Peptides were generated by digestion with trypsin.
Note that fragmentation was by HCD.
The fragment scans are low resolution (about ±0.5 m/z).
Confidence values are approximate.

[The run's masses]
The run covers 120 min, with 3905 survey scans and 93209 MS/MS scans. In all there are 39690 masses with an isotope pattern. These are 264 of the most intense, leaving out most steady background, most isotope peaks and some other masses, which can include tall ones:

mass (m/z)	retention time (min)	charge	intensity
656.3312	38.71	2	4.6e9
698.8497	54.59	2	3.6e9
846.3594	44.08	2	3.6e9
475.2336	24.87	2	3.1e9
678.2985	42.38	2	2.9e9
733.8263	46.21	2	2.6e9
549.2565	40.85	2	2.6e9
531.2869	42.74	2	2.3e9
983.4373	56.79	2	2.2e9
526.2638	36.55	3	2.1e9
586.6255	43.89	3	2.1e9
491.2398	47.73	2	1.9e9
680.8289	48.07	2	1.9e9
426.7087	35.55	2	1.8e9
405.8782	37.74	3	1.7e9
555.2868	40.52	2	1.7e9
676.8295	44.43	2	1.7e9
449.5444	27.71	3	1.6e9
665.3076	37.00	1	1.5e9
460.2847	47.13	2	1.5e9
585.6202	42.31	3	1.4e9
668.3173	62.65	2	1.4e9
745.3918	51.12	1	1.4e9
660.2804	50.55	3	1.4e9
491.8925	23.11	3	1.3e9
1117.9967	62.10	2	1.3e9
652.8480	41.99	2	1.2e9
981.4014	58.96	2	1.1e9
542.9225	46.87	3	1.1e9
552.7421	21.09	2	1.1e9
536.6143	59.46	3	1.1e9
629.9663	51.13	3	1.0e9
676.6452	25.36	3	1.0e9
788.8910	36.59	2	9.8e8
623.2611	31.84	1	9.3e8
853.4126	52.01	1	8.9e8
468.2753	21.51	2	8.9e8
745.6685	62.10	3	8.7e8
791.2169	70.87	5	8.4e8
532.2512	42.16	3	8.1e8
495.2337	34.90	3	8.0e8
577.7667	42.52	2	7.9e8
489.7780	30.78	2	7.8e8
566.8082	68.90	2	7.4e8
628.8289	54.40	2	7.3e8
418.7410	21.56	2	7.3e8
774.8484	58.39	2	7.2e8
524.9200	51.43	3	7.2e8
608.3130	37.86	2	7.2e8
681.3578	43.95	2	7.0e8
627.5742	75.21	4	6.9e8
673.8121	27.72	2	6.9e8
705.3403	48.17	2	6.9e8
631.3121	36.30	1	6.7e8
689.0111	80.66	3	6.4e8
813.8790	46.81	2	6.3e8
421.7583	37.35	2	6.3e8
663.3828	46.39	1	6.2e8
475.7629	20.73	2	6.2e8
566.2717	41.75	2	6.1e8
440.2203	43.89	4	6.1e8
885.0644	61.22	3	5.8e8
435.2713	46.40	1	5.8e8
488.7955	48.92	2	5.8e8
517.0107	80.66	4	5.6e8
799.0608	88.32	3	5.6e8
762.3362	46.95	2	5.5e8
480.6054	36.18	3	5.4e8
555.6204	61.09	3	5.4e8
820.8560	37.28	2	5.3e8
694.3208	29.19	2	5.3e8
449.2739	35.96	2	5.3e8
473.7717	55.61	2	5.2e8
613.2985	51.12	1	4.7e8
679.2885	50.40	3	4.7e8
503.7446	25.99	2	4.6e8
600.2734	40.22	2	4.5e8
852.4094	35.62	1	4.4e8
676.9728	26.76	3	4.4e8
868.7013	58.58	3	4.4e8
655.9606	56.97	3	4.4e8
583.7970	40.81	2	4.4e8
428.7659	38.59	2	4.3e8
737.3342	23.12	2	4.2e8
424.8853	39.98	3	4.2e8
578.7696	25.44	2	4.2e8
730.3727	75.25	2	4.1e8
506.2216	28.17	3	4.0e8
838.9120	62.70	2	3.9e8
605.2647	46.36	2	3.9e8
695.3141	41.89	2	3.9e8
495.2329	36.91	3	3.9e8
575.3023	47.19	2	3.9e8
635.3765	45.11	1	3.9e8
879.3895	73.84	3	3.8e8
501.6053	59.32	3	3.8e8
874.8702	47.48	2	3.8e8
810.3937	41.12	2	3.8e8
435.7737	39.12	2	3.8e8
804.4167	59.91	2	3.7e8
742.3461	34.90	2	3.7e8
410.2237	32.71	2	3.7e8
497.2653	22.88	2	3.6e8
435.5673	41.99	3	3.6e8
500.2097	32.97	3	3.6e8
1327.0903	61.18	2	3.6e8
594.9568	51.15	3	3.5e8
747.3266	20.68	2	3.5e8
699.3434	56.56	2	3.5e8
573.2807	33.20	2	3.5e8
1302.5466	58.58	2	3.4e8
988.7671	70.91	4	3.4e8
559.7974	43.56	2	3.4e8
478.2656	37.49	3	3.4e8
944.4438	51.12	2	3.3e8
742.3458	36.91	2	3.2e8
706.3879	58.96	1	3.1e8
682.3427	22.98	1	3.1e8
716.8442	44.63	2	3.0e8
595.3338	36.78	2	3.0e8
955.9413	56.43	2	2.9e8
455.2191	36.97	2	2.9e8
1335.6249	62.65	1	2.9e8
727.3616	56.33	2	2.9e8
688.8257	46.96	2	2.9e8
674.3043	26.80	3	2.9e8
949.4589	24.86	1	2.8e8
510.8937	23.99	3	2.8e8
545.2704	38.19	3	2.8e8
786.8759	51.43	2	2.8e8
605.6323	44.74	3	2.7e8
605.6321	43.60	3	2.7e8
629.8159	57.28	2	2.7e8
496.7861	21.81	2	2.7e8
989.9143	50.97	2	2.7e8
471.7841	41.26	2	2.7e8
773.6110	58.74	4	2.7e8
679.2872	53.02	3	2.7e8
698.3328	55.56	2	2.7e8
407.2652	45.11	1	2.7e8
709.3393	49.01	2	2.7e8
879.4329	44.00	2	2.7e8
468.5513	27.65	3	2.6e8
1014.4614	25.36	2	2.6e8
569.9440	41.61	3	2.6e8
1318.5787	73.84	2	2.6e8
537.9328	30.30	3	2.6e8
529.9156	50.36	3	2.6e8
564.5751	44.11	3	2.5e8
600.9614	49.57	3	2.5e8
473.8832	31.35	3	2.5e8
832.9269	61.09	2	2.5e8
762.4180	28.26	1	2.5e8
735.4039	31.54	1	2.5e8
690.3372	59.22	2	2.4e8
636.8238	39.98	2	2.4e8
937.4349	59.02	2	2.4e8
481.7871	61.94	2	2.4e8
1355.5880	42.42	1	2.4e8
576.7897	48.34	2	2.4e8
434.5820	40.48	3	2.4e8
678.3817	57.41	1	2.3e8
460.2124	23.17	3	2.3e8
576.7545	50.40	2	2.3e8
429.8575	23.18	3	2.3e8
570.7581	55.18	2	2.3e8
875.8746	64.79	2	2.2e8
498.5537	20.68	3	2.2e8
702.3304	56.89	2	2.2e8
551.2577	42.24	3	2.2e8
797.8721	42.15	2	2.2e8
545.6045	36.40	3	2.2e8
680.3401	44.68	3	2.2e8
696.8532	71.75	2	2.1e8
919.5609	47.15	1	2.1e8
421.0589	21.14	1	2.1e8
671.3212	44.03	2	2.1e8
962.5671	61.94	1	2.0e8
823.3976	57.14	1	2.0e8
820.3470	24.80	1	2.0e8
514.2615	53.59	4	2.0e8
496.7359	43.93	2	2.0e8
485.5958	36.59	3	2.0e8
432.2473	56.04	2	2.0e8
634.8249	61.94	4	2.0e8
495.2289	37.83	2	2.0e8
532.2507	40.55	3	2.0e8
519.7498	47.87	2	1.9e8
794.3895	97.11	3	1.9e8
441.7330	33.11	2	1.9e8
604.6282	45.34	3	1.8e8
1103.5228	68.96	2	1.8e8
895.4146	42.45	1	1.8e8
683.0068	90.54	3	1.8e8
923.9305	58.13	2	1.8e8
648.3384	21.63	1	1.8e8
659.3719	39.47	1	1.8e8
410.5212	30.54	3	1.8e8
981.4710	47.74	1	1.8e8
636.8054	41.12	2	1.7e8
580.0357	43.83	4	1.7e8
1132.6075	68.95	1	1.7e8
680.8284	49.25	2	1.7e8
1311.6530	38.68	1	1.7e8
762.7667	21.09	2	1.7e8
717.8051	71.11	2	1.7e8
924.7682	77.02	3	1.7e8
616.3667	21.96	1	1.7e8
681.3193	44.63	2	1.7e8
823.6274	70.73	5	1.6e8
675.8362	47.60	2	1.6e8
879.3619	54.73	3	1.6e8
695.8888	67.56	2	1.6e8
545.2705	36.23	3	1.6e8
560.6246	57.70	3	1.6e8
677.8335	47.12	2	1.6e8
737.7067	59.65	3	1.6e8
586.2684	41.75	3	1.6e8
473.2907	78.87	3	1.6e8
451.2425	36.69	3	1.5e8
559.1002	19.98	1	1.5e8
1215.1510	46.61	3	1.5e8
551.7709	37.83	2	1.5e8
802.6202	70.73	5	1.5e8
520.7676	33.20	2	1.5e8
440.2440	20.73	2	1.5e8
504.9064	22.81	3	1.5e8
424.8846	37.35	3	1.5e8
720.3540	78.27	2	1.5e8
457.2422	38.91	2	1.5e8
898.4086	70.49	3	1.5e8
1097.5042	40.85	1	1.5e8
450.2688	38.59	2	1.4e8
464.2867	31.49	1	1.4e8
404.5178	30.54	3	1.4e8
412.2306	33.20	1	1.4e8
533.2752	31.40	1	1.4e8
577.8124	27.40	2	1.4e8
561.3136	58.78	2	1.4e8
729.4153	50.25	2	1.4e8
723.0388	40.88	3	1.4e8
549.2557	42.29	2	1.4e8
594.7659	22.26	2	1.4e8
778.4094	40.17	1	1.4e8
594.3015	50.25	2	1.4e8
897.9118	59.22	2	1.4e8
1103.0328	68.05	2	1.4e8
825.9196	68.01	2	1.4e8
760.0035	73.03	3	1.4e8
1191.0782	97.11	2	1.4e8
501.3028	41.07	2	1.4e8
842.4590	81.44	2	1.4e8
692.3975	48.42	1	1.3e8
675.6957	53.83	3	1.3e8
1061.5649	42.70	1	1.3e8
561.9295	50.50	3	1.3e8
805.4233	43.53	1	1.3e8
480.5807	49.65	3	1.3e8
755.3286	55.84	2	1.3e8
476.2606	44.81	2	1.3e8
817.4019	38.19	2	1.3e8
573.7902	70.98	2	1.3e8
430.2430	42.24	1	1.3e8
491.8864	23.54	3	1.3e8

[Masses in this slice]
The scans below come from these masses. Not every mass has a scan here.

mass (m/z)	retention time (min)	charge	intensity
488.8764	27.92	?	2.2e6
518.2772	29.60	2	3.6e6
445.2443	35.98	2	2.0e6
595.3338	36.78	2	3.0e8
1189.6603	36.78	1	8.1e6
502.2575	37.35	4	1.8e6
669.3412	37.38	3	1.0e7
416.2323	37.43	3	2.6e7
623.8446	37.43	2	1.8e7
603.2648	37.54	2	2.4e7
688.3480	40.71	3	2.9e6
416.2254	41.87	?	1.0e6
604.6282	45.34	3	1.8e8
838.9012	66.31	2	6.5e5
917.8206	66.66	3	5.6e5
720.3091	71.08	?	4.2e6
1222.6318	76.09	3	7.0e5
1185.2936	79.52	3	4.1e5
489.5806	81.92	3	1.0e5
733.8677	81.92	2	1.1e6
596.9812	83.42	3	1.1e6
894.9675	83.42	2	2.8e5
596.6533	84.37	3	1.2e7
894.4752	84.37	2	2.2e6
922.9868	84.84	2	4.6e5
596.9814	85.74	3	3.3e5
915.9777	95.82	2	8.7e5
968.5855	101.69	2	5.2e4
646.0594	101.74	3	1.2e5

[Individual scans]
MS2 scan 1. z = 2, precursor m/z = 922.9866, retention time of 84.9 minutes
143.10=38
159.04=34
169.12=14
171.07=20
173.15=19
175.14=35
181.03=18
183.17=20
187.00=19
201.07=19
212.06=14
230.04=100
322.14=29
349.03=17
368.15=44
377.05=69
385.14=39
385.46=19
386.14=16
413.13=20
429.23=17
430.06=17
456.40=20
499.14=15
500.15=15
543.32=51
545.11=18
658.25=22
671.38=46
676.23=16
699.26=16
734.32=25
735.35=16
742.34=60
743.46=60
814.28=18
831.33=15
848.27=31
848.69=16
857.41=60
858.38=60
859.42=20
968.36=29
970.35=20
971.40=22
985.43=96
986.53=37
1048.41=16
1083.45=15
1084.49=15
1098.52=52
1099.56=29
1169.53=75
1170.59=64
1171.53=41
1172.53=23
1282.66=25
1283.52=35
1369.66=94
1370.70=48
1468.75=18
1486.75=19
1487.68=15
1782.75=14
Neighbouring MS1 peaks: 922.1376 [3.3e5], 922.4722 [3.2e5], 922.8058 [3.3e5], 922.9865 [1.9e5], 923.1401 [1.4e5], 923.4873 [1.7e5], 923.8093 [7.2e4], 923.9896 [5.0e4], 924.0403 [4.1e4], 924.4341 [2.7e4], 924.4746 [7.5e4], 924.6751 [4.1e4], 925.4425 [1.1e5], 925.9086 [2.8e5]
Peptide: GD[Carbamidomethyl]FVSLALHNGLLEFR [50%]; [Carbamidomethyl]-GDFVSLALHNGLLEFR [15%]
Peak assignments for the leading candidate: 175.14 [y1+]; 212.06 [b2-H2O+]; 230.04 [b2+]; 322.14 [y2+]; 349.03 [a3+]; 377.05 [b3+]; 499.14 [b9++]; 545.11 [b5-H2O+]; 658.25 [b6-H2O+]; 676.23 [b6+]; 734.32 [y6+]; 831.33 [y7-NH3+]; 848.27 [y7+]; 968.36 [y8-NH3+]; 985.43 [y8+]; 986.53 [y8+ iso1]; 1083.45 [a10+]; 1098.52 [y9+]; 1099.56 [y9+ iso1]; 1169.53 [y10+]; 1170.59 [y10+ iso1]; 1282.66 [y11+]; 1369.66 [y12+]; 1370.70 [y12+ iso1]; 1468.75 [y13+]

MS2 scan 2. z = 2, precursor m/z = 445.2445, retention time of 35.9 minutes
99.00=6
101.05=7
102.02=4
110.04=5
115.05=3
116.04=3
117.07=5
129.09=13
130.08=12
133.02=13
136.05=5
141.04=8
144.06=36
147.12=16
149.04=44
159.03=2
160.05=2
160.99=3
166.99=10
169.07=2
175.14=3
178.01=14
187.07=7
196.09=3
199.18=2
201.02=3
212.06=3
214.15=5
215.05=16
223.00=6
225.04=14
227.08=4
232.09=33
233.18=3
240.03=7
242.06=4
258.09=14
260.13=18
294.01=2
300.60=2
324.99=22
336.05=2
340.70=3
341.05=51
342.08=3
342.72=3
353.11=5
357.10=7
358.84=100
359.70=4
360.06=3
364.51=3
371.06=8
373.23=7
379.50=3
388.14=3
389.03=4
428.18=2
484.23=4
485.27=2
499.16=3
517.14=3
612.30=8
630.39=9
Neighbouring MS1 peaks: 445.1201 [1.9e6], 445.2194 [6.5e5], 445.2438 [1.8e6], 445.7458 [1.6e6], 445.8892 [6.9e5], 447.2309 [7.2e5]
Peptide: C[Carbamidomethyl]VEQILK [95%]
Peak assignments: 129.09 [y1-H2O+]; 133.02 [a1+]; 147.12 [y1+]; 232.09 [a2+]; 242.06 [b2-H2O+]; 260.13 [b2+ or y2+]; 371.06 [b3-H2O+]; 373.23 [y3+]; 499.16 [b4-H2O+]; 517.14 [b4+]; 630.39 [y5+]

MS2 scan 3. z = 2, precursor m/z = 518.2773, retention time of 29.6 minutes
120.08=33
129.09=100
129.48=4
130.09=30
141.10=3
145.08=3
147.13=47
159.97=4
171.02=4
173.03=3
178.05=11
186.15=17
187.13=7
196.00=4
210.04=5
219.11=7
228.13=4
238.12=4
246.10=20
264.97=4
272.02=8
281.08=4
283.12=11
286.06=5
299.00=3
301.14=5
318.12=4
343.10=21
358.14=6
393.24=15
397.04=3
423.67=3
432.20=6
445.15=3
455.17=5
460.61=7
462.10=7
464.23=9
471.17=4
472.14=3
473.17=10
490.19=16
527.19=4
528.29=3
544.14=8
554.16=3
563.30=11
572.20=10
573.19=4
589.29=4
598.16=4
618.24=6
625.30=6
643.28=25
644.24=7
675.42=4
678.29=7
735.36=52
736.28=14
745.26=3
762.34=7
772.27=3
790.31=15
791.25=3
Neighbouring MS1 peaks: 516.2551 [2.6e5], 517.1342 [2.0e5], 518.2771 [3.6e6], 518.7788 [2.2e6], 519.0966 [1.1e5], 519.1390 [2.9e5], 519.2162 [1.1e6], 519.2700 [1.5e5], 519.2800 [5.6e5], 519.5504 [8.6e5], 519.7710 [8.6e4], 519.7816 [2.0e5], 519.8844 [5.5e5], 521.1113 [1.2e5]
Peptide: DGKGDVAFVK [99%]
Peak assignments: 120.08 [imm(F)]; 129.09 [y1-H2O+]; 145.08 [a2+]; 147.13 [y1+]; 173.03 [b2+]; 228.13 [y2-H2O+]; 246.10 [y2+]; 283.12 [b3-H2O+]; 301.14 [b3+]; 358.14 [b4+]; 393.24 [y3+]; 455.17 [b5-H2O+]; 464.23 [y4+]; 473.17 [b5+]; 554.16 [b6-H2O+]; 563.30 [y5+]; 572.20 [b6+]; 573.19 [b6+ iso1]; 625.30 [b7-H2O+]; 643.28 [b7+]; 644.24 [b7+ iso1]; 678.29 [y6+]; 735.36 [y7+]; 736.28 [y7+ iso1]; 762.34 [a8+]; 772.27 [b8-H2O+]; 790.31 [b8+]; 791.25 [b8+ iso1]

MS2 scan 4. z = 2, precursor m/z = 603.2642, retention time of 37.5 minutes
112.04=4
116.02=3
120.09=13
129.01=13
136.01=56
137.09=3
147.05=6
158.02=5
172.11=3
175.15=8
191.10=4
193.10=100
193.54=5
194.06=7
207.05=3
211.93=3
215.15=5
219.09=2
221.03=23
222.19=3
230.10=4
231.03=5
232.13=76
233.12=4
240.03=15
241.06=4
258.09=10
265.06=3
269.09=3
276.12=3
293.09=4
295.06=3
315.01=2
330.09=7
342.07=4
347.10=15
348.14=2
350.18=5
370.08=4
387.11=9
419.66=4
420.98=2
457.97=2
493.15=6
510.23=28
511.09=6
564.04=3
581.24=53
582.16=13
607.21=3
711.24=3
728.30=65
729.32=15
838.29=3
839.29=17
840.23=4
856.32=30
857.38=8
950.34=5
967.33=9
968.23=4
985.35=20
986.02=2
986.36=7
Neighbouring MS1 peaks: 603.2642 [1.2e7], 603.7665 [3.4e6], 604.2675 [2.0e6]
Peptide: GYEQFAYDGR [99%]
Peak assignments: 120.09 [imm(F)]; 136.01 [imm(Y)]; 158.02 [y1-NH3+]; 175.15 [y1+]; 193.10 [a2+]; 215.15 [y2-NH3+]; 221.03 [b2+]; 232.13 [y2+]; 330.09 [y3-NH3+]; 347.10 [y3+]; 350.18 [b3+]; 510.23 [y4+]; 511.09 [y4+ iso1]; 581.24 [y5+]; 582.16 [y5+ iso1]; 607.21 [b5-H2O+]; 711.24 [y6-NH3+]; 728.30 [y6+]; 729.32 [y6+ iso1]; 838.29 [y7-H2O+]; 839.29 [y7-NH3+]; 840.23 [y7-NH3+ iso1]; 856.32 [y7+]; 857.38 [y7+ iso1]; 967.33 [y8-H2O+]; 968.23 [y8-H2O+ iso1]; 985.35 [y8+]

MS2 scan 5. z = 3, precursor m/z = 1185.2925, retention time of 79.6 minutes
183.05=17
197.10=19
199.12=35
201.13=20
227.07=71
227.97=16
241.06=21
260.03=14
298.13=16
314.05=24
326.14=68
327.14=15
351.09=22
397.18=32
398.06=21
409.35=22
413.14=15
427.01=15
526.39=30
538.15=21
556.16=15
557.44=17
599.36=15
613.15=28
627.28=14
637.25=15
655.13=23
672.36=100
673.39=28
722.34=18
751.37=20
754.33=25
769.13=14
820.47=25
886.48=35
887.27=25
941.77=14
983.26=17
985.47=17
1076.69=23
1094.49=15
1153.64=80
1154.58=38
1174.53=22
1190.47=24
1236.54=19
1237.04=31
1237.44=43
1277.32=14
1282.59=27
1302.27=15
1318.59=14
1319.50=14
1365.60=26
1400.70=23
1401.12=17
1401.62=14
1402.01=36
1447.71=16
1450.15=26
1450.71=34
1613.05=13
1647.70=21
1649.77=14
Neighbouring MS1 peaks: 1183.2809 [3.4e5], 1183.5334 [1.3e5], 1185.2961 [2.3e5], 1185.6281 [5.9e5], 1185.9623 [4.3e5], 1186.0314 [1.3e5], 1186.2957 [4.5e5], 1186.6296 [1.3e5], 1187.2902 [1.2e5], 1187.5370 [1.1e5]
Peptide: EAEPEVVAEGAPGRPVAELQLEEPAVTLPSEVLK [90%]
Peak assignments: 183.05 [b2-H2O+]; 201.13 [b2+]; 260.03 [y2+]; 427.01 [b4+]; 538.15 [b5-H2O+]; 556.16 [b5+]; 627.28 [a6+]; 637.25 [b6-H2O+]; 655.13 [b6+]; 672.36 [y6+]; 673.39 [y6+ iso1]; 754.33 [b7+]; 886.48 [y8+]; 985.47 [y9+]; 1153.64 [y11+]; 1154.58 [y11+ iso1]; 1236.54 [b13+]; 1237.04 [y23++]; 1282.59 [y12+]; 1365.60 [y26++]; 1400.70 [y27++]; 1450.71 [y28++]; 1613.05 [y31++]; 1647.70 [b32++]

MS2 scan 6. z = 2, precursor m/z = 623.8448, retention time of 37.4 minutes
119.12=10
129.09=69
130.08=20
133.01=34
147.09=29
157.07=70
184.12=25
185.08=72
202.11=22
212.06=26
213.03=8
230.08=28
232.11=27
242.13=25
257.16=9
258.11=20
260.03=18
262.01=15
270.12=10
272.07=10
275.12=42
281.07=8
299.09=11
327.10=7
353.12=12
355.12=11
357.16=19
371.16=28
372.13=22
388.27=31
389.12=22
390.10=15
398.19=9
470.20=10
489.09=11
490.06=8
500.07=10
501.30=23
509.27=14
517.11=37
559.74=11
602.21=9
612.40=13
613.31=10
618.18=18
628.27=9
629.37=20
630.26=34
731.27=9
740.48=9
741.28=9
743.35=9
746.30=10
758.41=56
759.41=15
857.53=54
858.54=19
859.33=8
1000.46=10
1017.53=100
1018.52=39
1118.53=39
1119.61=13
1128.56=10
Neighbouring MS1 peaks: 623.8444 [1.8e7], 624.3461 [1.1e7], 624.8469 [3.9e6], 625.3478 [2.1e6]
Peptide: [Carbamidomethyl]-ATC[Carbamidomethyl]VEQILKK [85%]
Peak assignments: 129.09 [b1+ or y1-H2O+]; 147.09 [y1+]; 202.11 [a2+]; 212.06 [b2-H2O+]; 230.08 [b2+]; 257.16 [y2-H2O+]; 258.11 [y2-NH3+]; 275.12 [y2+]; 388.27 [y3+]; 390.10 [b3+]; 489.09 [b4+]; 501.30 [y4+]; 509.27 [y8++]; 559.74 [y9++]; 612.40 [y5-NH3+]; 618.18 [b5+]; 629.37 [y5+]; 746.30 [b6+]; 758.41 [y6+]; 759.41 [y6+ iso1]; 857.53 [y7+]; 858.54 [y7+ iso1]; 1000.46 [y8-NH3+]; 1017.53 [y8+]; 1018.52 [y8+ iso1]; 1118.53 [y9+]; 1119.61 [y9+ iso1]

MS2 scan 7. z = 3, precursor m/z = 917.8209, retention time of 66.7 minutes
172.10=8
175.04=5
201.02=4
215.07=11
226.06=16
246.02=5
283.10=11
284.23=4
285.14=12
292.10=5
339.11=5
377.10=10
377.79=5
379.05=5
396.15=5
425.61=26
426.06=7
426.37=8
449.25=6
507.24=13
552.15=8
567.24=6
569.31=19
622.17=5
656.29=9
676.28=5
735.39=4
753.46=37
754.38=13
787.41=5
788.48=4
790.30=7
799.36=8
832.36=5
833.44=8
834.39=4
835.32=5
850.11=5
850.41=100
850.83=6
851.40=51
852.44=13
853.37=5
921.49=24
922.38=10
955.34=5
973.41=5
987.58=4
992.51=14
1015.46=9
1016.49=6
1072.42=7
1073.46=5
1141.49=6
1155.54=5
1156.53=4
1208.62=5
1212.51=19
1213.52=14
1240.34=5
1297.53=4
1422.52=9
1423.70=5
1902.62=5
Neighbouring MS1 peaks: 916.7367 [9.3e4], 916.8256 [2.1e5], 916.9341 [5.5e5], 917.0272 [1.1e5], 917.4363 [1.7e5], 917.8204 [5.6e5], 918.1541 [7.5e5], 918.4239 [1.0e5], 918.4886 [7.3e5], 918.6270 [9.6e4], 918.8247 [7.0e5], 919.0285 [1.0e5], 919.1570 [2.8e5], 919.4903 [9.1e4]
Peptide: ELGPQPLTHPLQEVGYAAPPSPPLSR [90%]
Peak assignments: 175.04 [y1+]; 215.07 [a2+]; 226.06 [b2-NH3+]; 283.10 [b3-NH3+]; 285.14 [y5++]; 377.10 [y7++]; 425.61 [y8++]; 507.24 [b5-H2O+]; 569.31 [y5+]; 622.17 [b6+]; 753.46 [y7+]; 754.38 [y7+ iso1]; 799.36 [b15++]; 833.44 [y8-NH3+]; 834.39 [y8-NH3+ iso1]; 850.41 [y8+]; 921.49 [y9+]; 922.38 [y9+ iso1]; 973.41 [b9+]; 992.51 [y10+]; 1155.54 [y11+]; 1156.53 [y11+ iso1]; 1212.51 [y12+]; 1213.52 [y12+ iso1]

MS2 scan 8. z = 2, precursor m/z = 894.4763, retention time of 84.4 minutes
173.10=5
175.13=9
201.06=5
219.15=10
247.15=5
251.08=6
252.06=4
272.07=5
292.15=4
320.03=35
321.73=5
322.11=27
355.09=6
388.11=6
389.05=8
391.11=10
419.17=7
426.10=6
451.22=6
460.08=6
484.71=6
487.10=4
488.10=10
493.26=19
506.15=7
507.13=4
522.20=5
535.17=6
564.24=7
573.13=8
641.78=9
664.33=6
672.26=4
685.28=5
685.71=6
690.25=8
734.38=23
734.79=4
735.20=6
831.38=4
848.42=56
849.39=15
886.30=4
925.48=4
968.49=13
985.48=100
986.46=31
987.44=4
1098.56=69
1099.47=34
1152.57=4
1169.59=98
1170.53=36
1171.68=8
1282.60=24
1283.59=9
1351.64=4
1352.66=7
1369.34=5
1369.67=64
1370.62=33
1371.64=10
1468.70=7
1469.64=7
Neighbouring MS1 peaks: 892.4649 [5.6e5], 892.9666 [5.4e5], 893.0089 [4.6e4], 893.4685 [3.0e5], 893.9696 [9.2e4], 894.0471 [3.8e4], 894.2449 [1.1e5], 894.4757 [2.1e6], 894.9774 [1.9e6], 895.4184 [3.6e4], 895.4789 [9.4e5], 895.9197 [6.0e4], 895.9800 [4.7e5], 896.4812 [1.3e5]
Peptide: GDFVSLALHNGLLEFR [99%]
Peak assignments: 173.10 [b2+]; 175.13 [y1+]; 292.15 [a3+]; 320.03 [b3+]; 322.11 [y2+]; 391.11 [a4+]; 419.17 [b4+]; 451.22 [y3+]; 488.10 [b5-H2O+]; 493.26 [y8++]; 506.15 [b5+]; 564.24 [y4+]; 641.78 [y11++]; 672.26 [b7-H2O+]; 685.28 [y12++]; 690.25 [b7+]; 734.38 [y6+]; 734.79 [y13++]; 831.38 [y7-NH3+]; 848.42 [y7+]; 849.39 [y7+ iso1]; 968.49 [y8-NH3+]; 985.48 [y8+]; 986.46 [y8+ iso1]; 1098.56 [y9+]; 1099.47 [y9+ iso1]; 1152.57 [y10-NH3+]; 1169.59 [y10+]; 1170.53 [y10+ iso1]; 1282.60 [y11+]; 1283.59 [y11+ iso1]; 1351.64 [y12-H2O+]; 1352.66 [y12-NH3+]; 1369.67 [y12+]; 1370.62 [y12+ iso1]; 1468.70 [y13+]; 1469.64 [y13+ iso1]

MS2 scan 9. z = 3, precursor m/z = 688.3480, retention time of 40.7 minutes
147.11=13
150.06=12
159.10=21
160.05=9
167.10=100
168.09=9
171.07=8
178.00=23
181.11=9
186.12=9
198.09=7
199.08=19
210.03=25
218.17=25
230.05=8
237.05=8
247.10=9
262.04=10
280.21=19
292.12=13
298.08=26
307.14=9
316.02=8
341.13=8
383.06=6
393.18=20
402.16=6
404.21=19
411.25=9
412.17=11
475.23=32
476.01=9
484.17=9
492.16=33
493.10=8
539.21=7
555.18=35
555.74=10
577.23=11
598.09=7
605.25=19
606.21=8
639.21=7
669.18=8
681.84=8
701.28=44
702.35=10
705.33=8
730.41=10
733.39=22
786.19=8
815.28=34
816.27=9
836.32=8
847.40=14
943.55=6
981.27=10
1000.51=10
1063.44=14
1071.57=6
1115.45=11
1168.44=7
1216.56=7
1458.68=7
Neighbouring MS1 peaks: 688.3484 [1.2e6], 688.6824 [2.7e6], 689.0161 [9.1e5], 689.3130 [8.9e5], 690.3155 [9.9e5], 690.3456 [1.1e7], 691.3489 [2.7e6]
Peptide: H[Carbamidomethyl]PTVLQNTDGKNPEAWAK [40%]; [Carbamidomethyl]-HPTVLQNTDGKNPEAWAK [30%]
Peak assignments for the leading candidate: 147.11 [y1+]; 159.10 [imm(W)]; 167.10 [a1+]; 218.17 [y2+]; 247.10 [b4++]; 292.12 [b2+]; 393.18 [b3+]; 404.21 [y3+]; 475.23 [y4+]; 492.16 [b4+]; 493.10 [b4+ iso1]; 605.25 [b5+]; 606.21 [b5+ iso1]; 681.84 [b12++]; 701.28 [y6+]; 702.35 [y6+ iso1]; 705.33 [a6+]; 733.39 [b6+]; 815.28 [y7+]; 816.27 [y7+ iso1]; 836.32 [y15++]; 847.40 [b7+]; 943.55 [y8+]; 1000.51 [y9+]; 1063.44 [b9+]; 1115.45 [y10+]; 1216.56 [y11+]; 1458.68 [y13+]

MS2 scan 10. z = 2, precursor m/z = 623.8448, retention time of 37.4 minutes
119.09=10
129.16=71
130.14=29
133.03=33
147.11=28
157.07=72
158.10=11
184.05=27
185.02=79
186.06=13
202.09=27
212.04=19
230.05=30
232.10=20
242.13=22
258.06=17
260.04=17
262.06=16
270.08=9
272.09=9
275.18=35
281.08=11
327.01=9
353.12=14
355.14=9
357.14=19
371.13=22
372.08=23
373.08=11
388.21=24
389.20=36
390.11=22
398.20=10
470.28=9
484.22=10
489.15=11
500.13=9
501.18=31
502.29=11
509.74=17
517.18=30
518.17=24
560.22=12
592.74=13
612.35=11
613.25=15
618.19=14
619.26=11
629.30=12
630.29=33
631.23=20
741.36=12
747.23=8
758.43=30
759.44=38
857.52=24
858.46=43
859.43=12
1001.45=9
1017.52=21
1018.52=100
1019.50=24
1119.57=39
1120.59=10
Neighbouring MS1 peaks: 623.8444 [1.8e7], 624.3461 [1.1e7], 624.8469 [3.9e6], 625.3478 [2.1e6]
The same precursor as scan 6 and at about the same time. Shared peaks include scan 6's y1+, y2+, y3+, y4+, y5+, y6+, y7+ and y8+.
Peptide: [Carbamidomethyl]-ATC[Carbamidomethyl]VEQILKK [75%]
Peak assignments: 129.16 [b1+ or y1-H2O+]; 147.11 [y1+]; 202.09 [a2+]; 212.04 [b2-H2O+]; 230.05 [b2+]; 275.18 [y2+]; 372.08 [b3-H2O+]; 388.21 [y3+]; 390.11 [b3+]; 489.15 [b4+]; 501.18 [y4+]; 502.29 [y4+ iso1]; 612.35 [y5-NH3+]; 618.19 [b5+]; 629.30 [y5+]; 758.43 [y6+]; 857.52 [y7+]; 1017.52 [y8+]

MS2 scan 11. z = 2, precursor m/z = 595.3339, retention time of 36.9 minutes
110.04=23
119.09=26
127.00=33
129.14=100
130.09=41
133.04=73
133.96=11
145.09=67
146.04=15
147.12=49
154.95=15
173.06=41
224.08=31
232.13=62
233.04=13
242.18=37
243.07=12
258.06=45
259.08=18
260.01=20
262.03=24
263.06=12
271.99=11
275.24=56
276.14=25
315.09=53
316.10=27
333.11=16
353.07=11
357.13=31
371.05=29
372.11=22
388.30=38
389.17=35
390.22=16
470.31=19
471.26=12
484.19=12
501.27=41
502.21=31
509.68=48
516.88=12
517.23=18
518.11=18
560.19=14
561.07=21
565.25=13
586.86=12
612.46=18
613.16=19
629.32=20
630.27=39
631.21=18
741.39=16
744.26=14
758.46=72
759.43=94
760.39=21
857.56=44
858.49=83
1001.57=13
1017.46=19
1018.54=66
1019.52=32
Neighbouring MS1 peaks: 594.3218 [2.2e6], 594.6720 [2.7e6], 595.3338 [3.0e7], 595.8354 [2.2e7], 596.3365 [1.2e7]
Relative to scan 6, the neutral mass is about 57.02 Da lighter. Recurring here: that scan's y1+, y2+, y3+, y4+, y5+, y6+, y7+ and y8+. Moved by the same mass: that scan's b2+ to 173.06, b3+ to 333.11.
Peptide: ATC[Carbamidomethyl]VEQILKK [99%]
Peak assignments: 129.14 [y1-H2O+]; 145.09 [a2+]; 147.12 [y1+]; 173.06 [b2+]; 275.24 [y2+]; 315.09 [b3-H2O+ or y5++]; 333.11 [b3+]; 388.30 [y3+]; 501.27 [y4+]; 612.46 [y5-NH3+]; 629.32 [y5+]; 758.46 [y6+]; 857.56 [y7+]; 1017.46 [y8+]

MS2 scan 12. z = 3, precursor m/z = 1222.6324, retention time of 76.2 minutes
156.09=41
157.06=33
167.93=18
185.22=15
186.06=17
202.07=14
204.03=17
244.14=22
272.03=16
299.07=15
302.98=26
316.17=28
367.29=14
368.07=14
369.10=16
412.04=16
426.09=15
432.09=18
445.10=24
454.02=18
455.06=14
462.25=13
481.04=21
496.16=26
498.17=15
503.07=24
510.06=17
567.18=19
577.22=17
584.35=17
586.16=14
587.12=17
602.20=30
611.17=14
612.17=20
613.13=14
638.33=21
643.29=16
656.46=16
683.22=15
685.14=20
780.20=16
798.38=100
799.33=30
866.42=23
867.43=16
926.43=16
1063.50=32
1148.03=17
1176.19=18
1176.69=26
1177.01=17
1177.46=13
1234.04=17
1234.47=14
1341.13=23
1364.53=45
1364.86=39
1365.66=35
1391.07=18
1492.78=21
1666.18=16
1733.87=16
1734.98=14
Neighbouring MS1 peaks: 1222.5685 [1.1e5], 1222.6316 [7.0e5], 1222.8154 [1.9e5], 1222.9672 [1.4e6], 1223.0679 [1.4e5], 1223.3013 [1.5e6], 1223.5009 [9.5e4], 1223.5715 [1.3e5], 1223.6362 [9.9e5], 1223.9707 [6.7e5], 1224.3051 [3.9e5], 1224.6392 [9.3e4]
Peptide: AISNNEADAVTLDGGLVYEAGLKPNNLKPVVAEFH [99%]
Peak assignments: 156.09 [y1+]; 185.22 [b2+]; 244.14 [a3+]; 272.03 [b3+]; 302.98 [y2+]; 369.10 [b4-NH3+]; 432.09 [y3+]; 503.07 [y4+]; 577.22 [y10++]; 602.20 [y5+]; 611.17 [b6-H2O+]; 612.17 [b6-NH3+]; 798.38 [y7+]; 799.33 [y7+ iso1]; 926.43 [y8+]; 1063.50 [y19++]; 1148.03 [y21++]; 1176.69 [y22++]; 1234.04 [y23++]; 1341.13 [y25++]; 1364.53 [y12+]; 1391.07 [y26++]; 1492.78 [y13+]; 1733.87 [y16+]; 1734.98 [y16+ iso1]

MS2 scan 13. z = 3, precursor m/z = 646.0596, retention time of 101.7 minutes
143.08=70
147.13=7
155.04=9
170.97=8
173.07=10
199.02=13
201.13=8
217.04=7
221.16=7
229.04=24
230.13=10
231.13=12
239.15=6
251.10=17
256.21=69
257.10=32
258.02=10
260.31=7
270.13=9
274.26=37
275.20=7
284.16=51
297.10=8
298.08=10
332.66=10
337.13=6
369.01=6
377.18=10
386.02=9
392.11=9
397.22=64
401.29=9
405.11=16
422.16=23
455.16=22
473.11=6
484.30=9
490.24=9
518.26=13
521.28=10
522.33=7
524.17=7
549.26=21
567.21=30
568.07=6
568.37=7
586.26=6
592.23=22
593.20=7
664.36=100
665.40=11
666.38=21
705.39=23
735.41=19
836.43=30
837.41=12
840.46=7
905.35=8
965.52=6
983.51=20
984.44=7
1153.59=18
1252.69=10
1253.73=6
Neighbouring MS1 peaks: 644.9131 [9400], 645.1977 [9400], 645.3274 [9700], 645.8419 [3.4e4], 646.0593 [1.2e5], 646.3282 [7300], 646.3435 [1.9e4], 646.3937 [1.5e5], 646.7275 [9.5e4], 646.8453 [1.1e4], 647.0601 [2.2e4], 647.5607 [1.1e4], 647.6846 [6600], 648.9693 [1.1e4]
Peptide: [Carbamidomethyl]-LLLSTVVGLFTAPGLHLK [85%]
Peak assignments: 143.08 [a1+]; 147.13 [y1+]; 170.97 [b1+]; 199.02 [y3++ or b3++]; 256.21 [a2+]; 260.31 [y2+]; 284.16 [b2+]; 332.66 [y6++]; 397.22 [y3+ or b3+]; 484.30 [b4+]; 549.26 [y5-H2O+ or y10++]; 567.21 [y5+]; 568.07 [y5+ iso1]; 592.23 [b11-H2O++]; 664.36 [y6+]; 665.40 [y6+ iso1]; 666.38 [b6-H2O+]; 735.41 [y7+]; 836.43 [y8+]; 837.41 [y8+ iso1]; 840.46 [b8+]; 965.52 [y9-H2O+]; 983.51 [y9+]; 984.44 [y9+ iso1]; 1153.59 [y11+]; 1252.69 [y12+]; 1253.73 [y12+ iso1]

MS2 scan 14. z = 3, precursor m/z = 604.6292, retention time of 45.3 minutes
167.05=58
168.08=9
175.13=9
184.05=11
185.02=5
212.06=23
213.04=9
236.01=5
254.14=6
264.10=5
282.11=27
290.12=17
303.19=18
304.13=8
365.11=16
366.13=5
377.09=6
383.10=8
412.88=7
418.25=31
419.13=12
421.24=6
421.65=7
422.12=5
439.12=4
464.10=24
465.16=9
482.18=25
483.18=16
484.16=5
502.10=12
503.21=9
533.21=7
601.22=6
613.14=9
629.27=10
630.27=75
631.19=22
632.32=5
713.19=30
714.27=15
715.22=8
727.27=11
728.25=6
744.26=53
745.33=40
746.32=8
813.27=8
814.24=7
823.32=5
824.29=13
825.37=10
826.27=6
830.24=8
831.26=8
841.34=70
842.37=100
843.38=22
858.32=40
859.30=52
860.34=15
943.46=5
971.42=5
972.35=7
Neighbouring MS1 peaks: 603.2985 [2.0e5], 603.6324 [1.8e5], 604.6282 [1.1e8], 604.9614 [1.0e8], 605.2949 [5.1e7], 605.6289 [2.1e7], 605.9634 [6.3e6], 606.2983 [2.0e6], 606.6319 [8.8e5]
Peptide: QSGEARDPSRVPGDGGAR [45%]; HERC[Carbamidomethyl]EELLNQALSGR [15%]
Peak assignments for the leading candidate: 175.13 [y1+]; 303.19 [y3+]; 421.24 [b8++]; 629.27 [y7+ or b6+]; 727.27 [b7-NH3+ or b14++]; 744.26 [b7+]; 813.27 [a8+]; 823.32 [b8-H2O+]; 824.29 [b8-NH3+]; 841.34 [b8+]; 842.37 [y17++]; 971.42 [y10+]

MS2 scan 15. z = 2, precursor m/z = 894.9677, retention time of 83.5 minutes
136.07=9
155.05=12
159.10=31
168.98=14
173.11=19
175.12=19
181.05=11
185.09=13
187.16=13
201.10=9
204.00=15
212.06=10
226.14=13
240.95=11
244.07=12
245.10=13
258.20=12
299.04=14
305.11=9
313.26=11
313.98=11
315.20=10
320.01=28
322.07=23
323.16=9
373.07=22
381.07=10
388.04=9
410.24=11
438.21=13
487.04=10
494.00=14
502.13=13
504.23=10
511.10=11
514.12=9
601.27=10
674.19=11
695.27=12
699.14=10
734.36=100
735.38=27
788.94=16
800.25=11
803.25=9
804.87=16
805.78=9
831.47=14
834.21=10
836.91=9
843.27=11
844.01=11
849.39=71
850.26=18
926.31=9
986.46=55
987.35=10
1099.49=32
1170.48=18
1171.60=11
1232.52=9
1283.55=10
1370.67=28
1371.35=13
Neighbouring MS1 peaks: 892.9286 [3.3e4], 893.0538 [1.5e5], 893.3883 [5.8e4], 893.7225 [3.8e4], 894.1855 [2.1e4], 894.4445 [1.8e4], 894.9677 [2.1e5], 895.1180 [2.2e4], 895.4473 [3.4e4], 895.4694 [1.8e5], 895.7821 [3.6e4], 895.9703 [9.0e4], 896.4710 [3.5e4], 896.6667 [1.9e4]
Against scan 8, the neutral mass is about 0.98 Da heavier. Shared peaks include that scan's b2+, b3+, y1+, y2+ and y6+.
Peptide: GDFVSLALHN[Deamidated]GLLEFR [98%]
Peak assignments: 155.05 [b2-H2O+]; 173.11 [b2+]; 175.12 [y1+]; 305.11 [y2-NH3+]; 320.01 [b3+]; 322.07 [y2+]; 601.27 [b6-H2O+]; 734.36 [y6+]; 803.25 [b8+]; 849.39 [y7+]; 850.26 [y7+ iso1]; 986.46 [y8+]; 987.35 [y8+ iso1]; 1099.49 [y9+]; 1170.48 [y10+]; 1171.60 [y10+ iso1]; 1283.55 [y11+]; 1370.67 [y12+]

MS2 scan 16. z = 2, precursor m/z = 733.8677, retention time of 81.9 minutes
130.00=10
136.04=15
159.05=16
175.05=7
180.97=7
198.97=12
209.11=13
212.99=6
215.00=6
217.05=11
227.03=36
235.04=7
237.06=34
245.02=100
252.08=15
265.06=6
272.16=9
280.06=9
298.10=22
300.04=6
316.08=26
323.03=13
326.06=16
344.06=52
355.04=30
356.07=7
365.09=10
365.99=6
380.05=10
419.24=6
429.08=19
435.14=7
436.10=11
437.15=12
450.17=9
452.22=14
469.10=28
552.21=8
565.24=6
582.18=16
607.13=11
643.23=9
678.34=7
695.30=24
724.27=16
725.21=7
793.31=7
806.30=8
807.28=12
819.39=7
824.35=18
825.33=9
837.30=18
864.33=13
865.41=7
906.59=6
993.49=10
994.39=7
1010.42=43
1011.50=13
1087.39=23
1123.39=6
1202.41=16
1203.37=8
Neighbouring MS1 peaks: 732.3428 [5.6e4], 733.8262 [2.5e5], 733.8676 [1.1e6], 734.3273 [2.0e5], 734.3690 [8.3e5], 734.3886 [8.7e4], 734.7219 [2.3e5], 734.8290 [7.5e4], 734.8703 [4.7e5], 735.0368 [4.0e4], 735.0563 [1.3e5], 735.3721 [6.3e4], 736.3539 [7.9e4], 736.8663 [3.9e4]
Peptide: EDVIWELLNHAQ [99%]
Peak assignments: 130.00 [y1-NH3+]; 159.05 [imm(W)]; 217.05 [a2+]; 227.03 [b2-H2O+]; 245.02 [b2+]; 316.08 [a3+]; 326.06 [b3-H2O+]; 344.06 [b3+]; 355.04 [y3+]; 356.07 [y3+ iso1]; 429.08 [a4+]; 469.10 [y4+]; 565.24 [y5-NH3+]; 582.18 [y5+]; 643.23 [b5+]; 678.34 [y6-NH3+]; 695.30 [y6+]; 806.30 [y7-H2O+]; 807.28 [y7-NH3+]; 824.35 [y7+]; 825.33 [y7+ iso1]; 993.49 [y8-NH3+]; 994.39 [y8-NH3+ iso1]; 1010.42 [y8+]; 1011.50 [y8+ iso1]; 1123.39 [y9+]

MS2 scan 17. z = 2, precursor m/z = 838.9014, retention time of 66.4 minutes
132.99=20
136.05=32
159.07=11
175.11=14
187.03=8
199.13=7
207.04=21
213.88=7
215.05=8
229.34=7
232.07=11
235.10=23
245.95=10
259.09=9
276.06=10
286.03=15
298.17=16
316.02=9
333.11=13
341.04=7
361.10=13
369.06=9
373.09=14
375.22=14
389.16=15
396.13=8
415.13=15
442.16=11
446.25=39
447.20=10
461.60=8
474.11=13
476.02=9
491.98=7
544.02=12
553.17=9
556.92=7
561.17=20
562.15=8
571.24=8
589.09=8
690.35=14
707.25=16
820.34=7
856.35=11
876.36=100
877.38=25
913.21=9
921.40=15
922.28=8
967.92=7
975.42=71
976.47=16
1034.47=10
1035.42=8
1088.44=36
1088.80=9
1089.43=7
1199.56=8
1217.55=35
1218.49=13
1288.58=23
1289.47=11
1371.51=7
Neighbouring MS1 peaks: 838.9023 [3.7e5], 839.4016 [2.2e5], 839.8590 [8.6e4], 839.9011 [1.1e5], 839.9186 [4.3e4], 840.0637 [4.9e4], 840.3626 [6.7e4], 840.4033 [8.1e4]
Peptide: LDC[Carbamidomethyl]AELVWEDAVTR [99%]
Peak assignments: 159.07 [imm(W)]; 175.11 [y1+]; 259.09 [y2-NH3+]; 276.06 [y2+]; 361.10 [a3+]; 375.22 [y3+]; 389.16 [b3+]; 442.16 [b4-H2O+]; 446.25 [y4+]; 447.20 [y4+ iso1]; 561.17 [y5+ or a5+]; 571.24 [b5-H2O+]; 589.09 [b5+]; 690.35 [y6+]; 876.36 [y7+]; 877.38 [y7+ iso1]; 975.42 [y8+]; 976.47 [y8+ iso1]; 1088.44 [y9+]; 1199.56 [y10-H2O+]; 1217.55 [y10+]; 1218.49 [y10+ iso1]; 1288.58 [y11+]; 1289.47 [y11+ iso1]

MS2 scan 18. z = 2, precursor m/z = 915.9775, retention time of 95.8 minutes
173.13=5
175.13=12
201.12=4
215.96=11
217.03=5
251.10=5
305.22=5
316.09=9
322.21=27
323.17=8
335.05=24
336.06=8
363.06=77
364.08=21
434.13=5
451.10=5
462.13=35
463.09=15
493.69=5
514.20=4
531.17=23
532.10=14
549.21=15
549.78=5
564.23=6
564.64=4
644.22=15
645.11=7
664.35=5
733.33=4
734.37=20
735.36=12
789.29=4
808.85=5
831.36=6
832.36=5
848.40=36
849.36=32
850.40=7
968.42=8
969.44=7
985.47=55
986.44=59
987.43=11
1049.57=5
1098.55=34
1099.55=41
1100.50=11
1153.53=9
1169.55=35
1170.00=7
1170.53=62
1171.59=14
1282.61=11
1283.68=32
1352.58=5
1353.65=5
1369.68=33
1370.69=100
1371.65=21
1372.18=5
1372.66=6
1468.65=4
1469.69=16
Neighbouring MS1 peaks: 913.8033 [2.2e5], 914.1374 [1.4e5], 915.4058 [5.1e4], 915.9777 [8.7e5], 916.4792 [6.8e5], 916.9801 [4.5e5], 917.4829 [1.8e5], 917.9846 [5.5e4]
Relative to scan 8, this peptide measures about 43.00 Da heavier. Shared peaks include scan 8's y6+, y7+, y8+, y9+, y10+, y11+, y12+ and y13+. Moved by the same mass: scan 8's b2+ to 215.96, b3+ to 363.06, b4+ to 462.13, b5+ to 549.21, b7+ to 733.33.
Peptide: [Carbamyl]-GDFVSLALHNGLLEFR [80%]
Peak assignments: 175.13 [y1+]; 215.96 [b2+]; 305.22 [y2-NH3+]; 322.21 [y2+]; 335.05 [a3+]; 363.06 [b3+]; 364.08 [b3+ iso1]; 451.10 [y3+]; 462.13 [b4+]; 531.17 [b5-H2O+]; 549.21 [b5+]; 549.78 [y9++]; 564.23 [y4+]; 644.22 [b6-H2O+]; 645.11 [b6-H2O+ iso1]; 733.33 [b7+]; 734.37 [y6+]; 735.36 [y6+ iso1]; 831.36 [y7-NH3+]; 848.40 [y7+]; 968.42 [y8-NH3+]; 969.44 [y8-NH3+ iso1]; 985.47 [y8+]; 1098.55 [y9+]; 1169.55 [y10+]; 1282.61 [y11+]; 1369.68 [y12+]; 1468.65 [y13+]

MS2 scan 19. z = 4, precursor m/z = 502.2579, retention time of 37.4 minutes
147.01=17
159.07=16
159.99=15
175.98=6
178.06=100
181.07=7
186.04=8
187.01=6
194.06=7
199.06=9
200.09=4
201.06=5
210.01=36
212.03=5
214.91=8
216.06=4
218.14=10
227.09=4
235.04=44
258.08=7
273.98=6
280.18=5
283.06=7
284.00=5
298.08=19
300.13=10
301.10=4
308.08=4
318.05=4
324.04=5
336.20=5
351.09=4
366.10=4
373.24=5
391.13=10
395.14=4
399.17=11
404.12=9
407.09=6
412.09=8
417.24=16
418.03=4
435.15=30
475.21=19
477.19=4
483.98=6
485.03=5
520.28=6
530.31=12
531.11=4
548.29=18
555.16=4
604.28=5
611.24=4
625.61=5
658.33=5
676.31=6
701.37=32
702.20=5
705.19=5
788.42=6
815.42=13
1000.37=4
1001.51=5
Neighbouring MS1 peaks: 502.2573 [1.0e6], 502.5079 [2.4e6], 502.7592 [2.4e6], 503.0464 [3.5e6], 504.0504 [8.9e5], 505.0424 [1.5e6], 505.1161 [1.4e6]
Peptide: HPTVLQNTDGKNPEAWAK [99%]
Peak assignments: 147.01 [y1+]; 159.07 [imm(W)]; 201.06 [y2-NH3+]; 218.14 [y2+]; 235.04 [b2+]; 308.08 [a3+]; 336.20 [b3+]; 351.09 [y6++]; 404.12 [y3+]; 417.24 [b4-H2O+]; 435.15 [b4+]; 475.21 [y4+]; 520.28 [a5+]; 530.31 [b5-H2O+]; 548.29 [b5+]; 604.28 [y5+]; 658.33 [b6-H2O+]; 676.31 [b6+]; 701.37 [y6+]; 702.20 [y6+ iso1]; 815.42 [y7+]; 1000.37 [y9+]

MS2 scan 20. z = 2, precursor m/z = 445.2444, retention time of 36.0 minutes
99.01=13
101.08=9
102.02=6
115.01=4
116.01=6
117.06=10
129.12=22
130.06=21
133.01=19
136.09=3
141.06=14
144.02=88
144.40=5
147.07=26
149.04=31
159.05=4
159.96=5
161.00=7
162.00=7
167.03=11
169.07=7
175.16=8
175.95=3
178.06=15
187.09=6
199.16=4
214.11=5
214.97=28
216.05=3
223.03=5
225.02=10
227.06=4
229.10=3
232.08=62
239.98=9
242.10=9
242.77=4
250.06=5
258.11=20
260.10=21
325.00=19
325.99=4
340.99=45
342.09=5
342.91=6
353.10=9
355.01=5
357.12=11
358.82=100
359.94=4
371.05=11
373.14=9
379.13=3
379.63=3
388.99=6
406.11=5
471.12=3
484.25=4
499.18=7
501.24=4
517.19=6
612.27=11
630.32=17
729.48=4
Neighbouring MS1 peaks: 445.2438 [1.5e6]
The same precursor as scan 2 and at about the same time. The peaks in common include that scan's b4+, y1+, y3+ and y5+.
Peptide: C[Carbamidomethyl]VEQILK [99%]
Peak assignments: 129.12 [y1-H2O+]; 133.01 [a1+]; 147.07 [y1+]; 232.08 [a2+]; 242.10 [b2-H2O+ or y2-H2O+]; 260.10 [b2+ or y2+]; 371.05 [b3-H2O+]; 373.14 [y3+]; 484.25 [y4-NH3+]; 499.18 [b4-H2O+]; 501.24 [y4+]; 517.19 [b4+]; 612.27 [b5-H2O+]; 630.32 [y5+]; 729.48 [y6+]

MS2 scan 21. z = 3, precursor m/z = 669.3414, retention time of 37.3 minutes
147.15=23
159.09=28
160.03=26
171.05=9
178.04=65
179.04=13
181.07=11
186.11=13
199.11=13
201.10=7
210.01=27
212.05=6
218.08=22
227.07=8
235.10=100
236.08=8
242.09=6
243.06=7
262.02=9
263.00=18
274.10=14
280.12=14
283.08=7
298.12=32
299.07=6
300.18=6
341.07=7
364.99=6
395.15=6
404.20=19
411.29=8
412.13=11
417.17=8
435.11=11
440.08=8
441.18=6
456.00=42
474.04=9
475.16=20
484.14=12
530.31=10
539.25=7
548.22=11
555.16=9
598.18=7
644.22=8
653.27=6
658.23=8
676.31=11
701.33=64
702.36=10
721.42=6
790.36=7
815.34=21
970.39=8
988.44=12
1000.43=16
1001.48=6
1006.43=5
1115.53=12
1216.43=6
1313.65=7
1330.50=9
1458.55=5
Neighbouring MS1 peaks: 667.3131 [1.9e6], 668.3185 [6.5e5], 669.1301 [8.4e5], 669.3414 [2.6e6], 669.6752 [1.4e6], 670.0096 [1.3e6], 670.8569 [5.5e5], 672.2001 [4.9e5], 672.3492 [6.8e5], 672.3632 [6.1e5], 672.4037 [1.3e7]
The same neutral mass as scan 19, in a different charge state and at about the same time. The peaks in common include scan 19's b6+, y1+, y2+, y3+, y4+, y6+, y7+ and y9+.
Peptide: HPTVLQNTDGKNPEAWAK [99%]
Peak assignments: 147.15 [y1+]; 159.09 [imm(W)]; 201.10 [y2-NH3+]; 218.08 [y2+]; 235.10 [b2+]; 404.20 [y3+]; 417.17 [b4-H2O+]; 435.11 [b4+]; 475.16 [y4+]; 530.31 [b5-H2O+]; 548.22 [b5+]; 644.22 [b12-H2O++]; 653.27 [b12++]; 658.23 [b6-H2O+]; 676.31 [b6+]; 701.33 [y6+]; 702.36 [y6+ iso1]; 790.36 [b7+]; 815.34 [y7+]; 988.44 [b9-H2O+]; 1000.43 [y9+]; 1001.48 [y9+ iso1]; 1006.43 [b9+]; 1115.53 [y10+]; 1216.43 [y11+]; 1313.65 [y12-NH3+]; 1330.50 [y12+]; 1458.55 [y13+]

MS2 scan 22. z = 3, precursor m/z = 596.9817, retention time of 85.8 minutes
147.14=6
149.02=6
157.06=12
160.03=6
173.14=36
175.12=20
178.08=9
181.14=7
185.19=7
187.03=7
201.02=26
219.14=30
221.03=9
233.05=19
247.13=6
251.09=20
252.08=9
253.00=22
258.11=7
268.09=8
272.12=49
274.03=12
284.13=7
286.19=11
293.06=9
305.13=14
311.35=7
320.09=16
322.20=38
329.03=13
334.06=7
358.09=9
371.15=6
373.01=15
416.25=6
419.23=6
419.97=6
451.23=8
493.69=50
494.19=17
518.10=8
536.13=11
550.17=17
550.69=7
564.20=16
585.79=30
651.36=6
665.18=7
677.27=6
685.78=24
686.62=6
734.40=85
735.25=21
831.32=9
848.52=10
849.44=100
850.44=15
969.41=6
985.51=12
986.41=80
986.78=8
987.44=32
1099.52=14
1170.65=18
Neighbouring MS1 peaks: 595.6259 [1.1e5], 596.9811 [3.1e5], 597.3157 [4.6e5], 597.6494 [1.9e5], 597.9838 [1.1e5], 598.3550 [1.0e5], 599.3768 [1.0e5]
Same neutral mass as scan 15, at another charge, but 2 min later. Shared peaks include scan 15's b3+, y1+, y2+, y6+, y7+, y8+, y9+ and y10+.
Peptide: GDFVSLALHN[Deamidated]GLLEFR [98%]
Peak assignments: 157.06 [y1-H2O+]; 173.14 [b2+]; 175.12 [y1+]; 305.13 [y2-NH3+]; 320.09 [b3+]; 322.20 [y2+]; 419.23 [b4+]; 451.23 [y3+]; 493.69 [y8++]; 550.17 [y9++]; 564.20 [y4+]; 585.79 [y10++]; 685.78 [y12++]; 734.40 [y6+]; 735.25 [y6+ iso1]; 849.44 [y7+]; 850.44 [y7+ iso1]; 969.41 [y8-NH3+]; 986.41 [y8+]; 1099.52 [y9+]; 1170.65 [y10+]

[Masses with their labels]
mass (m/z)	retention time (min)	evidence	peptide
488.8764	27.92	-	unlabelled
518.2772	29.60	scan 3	DGKGDVAFVK
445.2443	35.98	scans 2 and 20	C[Carbamidomethyl]VEQILK
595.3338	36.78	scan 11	ATC[Carbamidomethyl]VEQILKK
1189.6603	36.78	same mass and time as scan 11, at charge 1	ATC[Carbamidomethyl]VEQILKK
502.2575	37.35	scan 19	HPTVLQNTDGKNPEAWAK
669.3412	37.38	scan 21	HPTVLQNTDGKNPEAWAK
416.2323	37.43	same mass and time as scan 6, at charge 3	[Carbamidomethyl]-ATC[Carbamidomethyl]VEQILKK
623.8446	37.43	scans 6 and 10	[Carbamidomethyl]-ATC[Carbamidomethyl]VEQILKK
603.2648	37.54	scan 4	GYEQFAYDGR
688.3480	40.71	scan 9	H[Carbamidomethyl]PTVLQNTDGKNPEAWAK (only a guess)
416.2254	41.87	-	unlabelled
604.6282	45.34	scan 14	QSGEARDPSRVPGDGGAR (only a guess)
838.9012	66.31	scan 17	LDC[Carbamidomethyl]AELVWEDAVTR
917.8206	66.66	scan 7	ELGPQPLTHPLQEVGYAAPPSPPLSR
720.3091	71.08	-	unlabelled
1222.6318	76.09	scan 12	AISNNEADAVTLDGGLVYEAGLKPNNLKPVVAEFH
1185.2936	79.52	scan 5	EAEPEVVAEGAPGRPVAELQLEEPAVTLPSEVLK
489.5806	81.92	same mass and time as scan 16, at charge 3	EDVIWELLNHAQ
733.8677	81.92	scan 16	EDVIWELLNHAQ
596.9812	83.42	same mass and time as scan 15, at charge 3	GDFVSLALHN[Deamidated]GLLEFR
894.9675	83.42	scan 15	GDFVSLALHN[Deamidated]GLLEFR
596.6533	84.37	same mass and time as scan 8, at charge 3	GDFVSLALHNGLLEFR
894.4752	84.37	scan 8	GDFVSLALHNGLLEFR
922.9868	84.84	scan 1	GD[Carbamidomethyl]FVSLALHNGLLEFR (uncertain)
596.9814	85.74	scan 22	GDFVSLALHN[Deamidated]GLLEFR
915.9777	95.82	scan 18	[Carbamyl]-GDFVSLALHNGLLEFR (uncertain)
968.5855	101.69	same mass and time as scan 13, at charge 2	[Carbamidomethyl]-LLLSTVVGLFTAPGLHLK
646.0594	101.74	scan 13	[Carbamidomethyl]-LLLSTVVGLFTAPGLHLK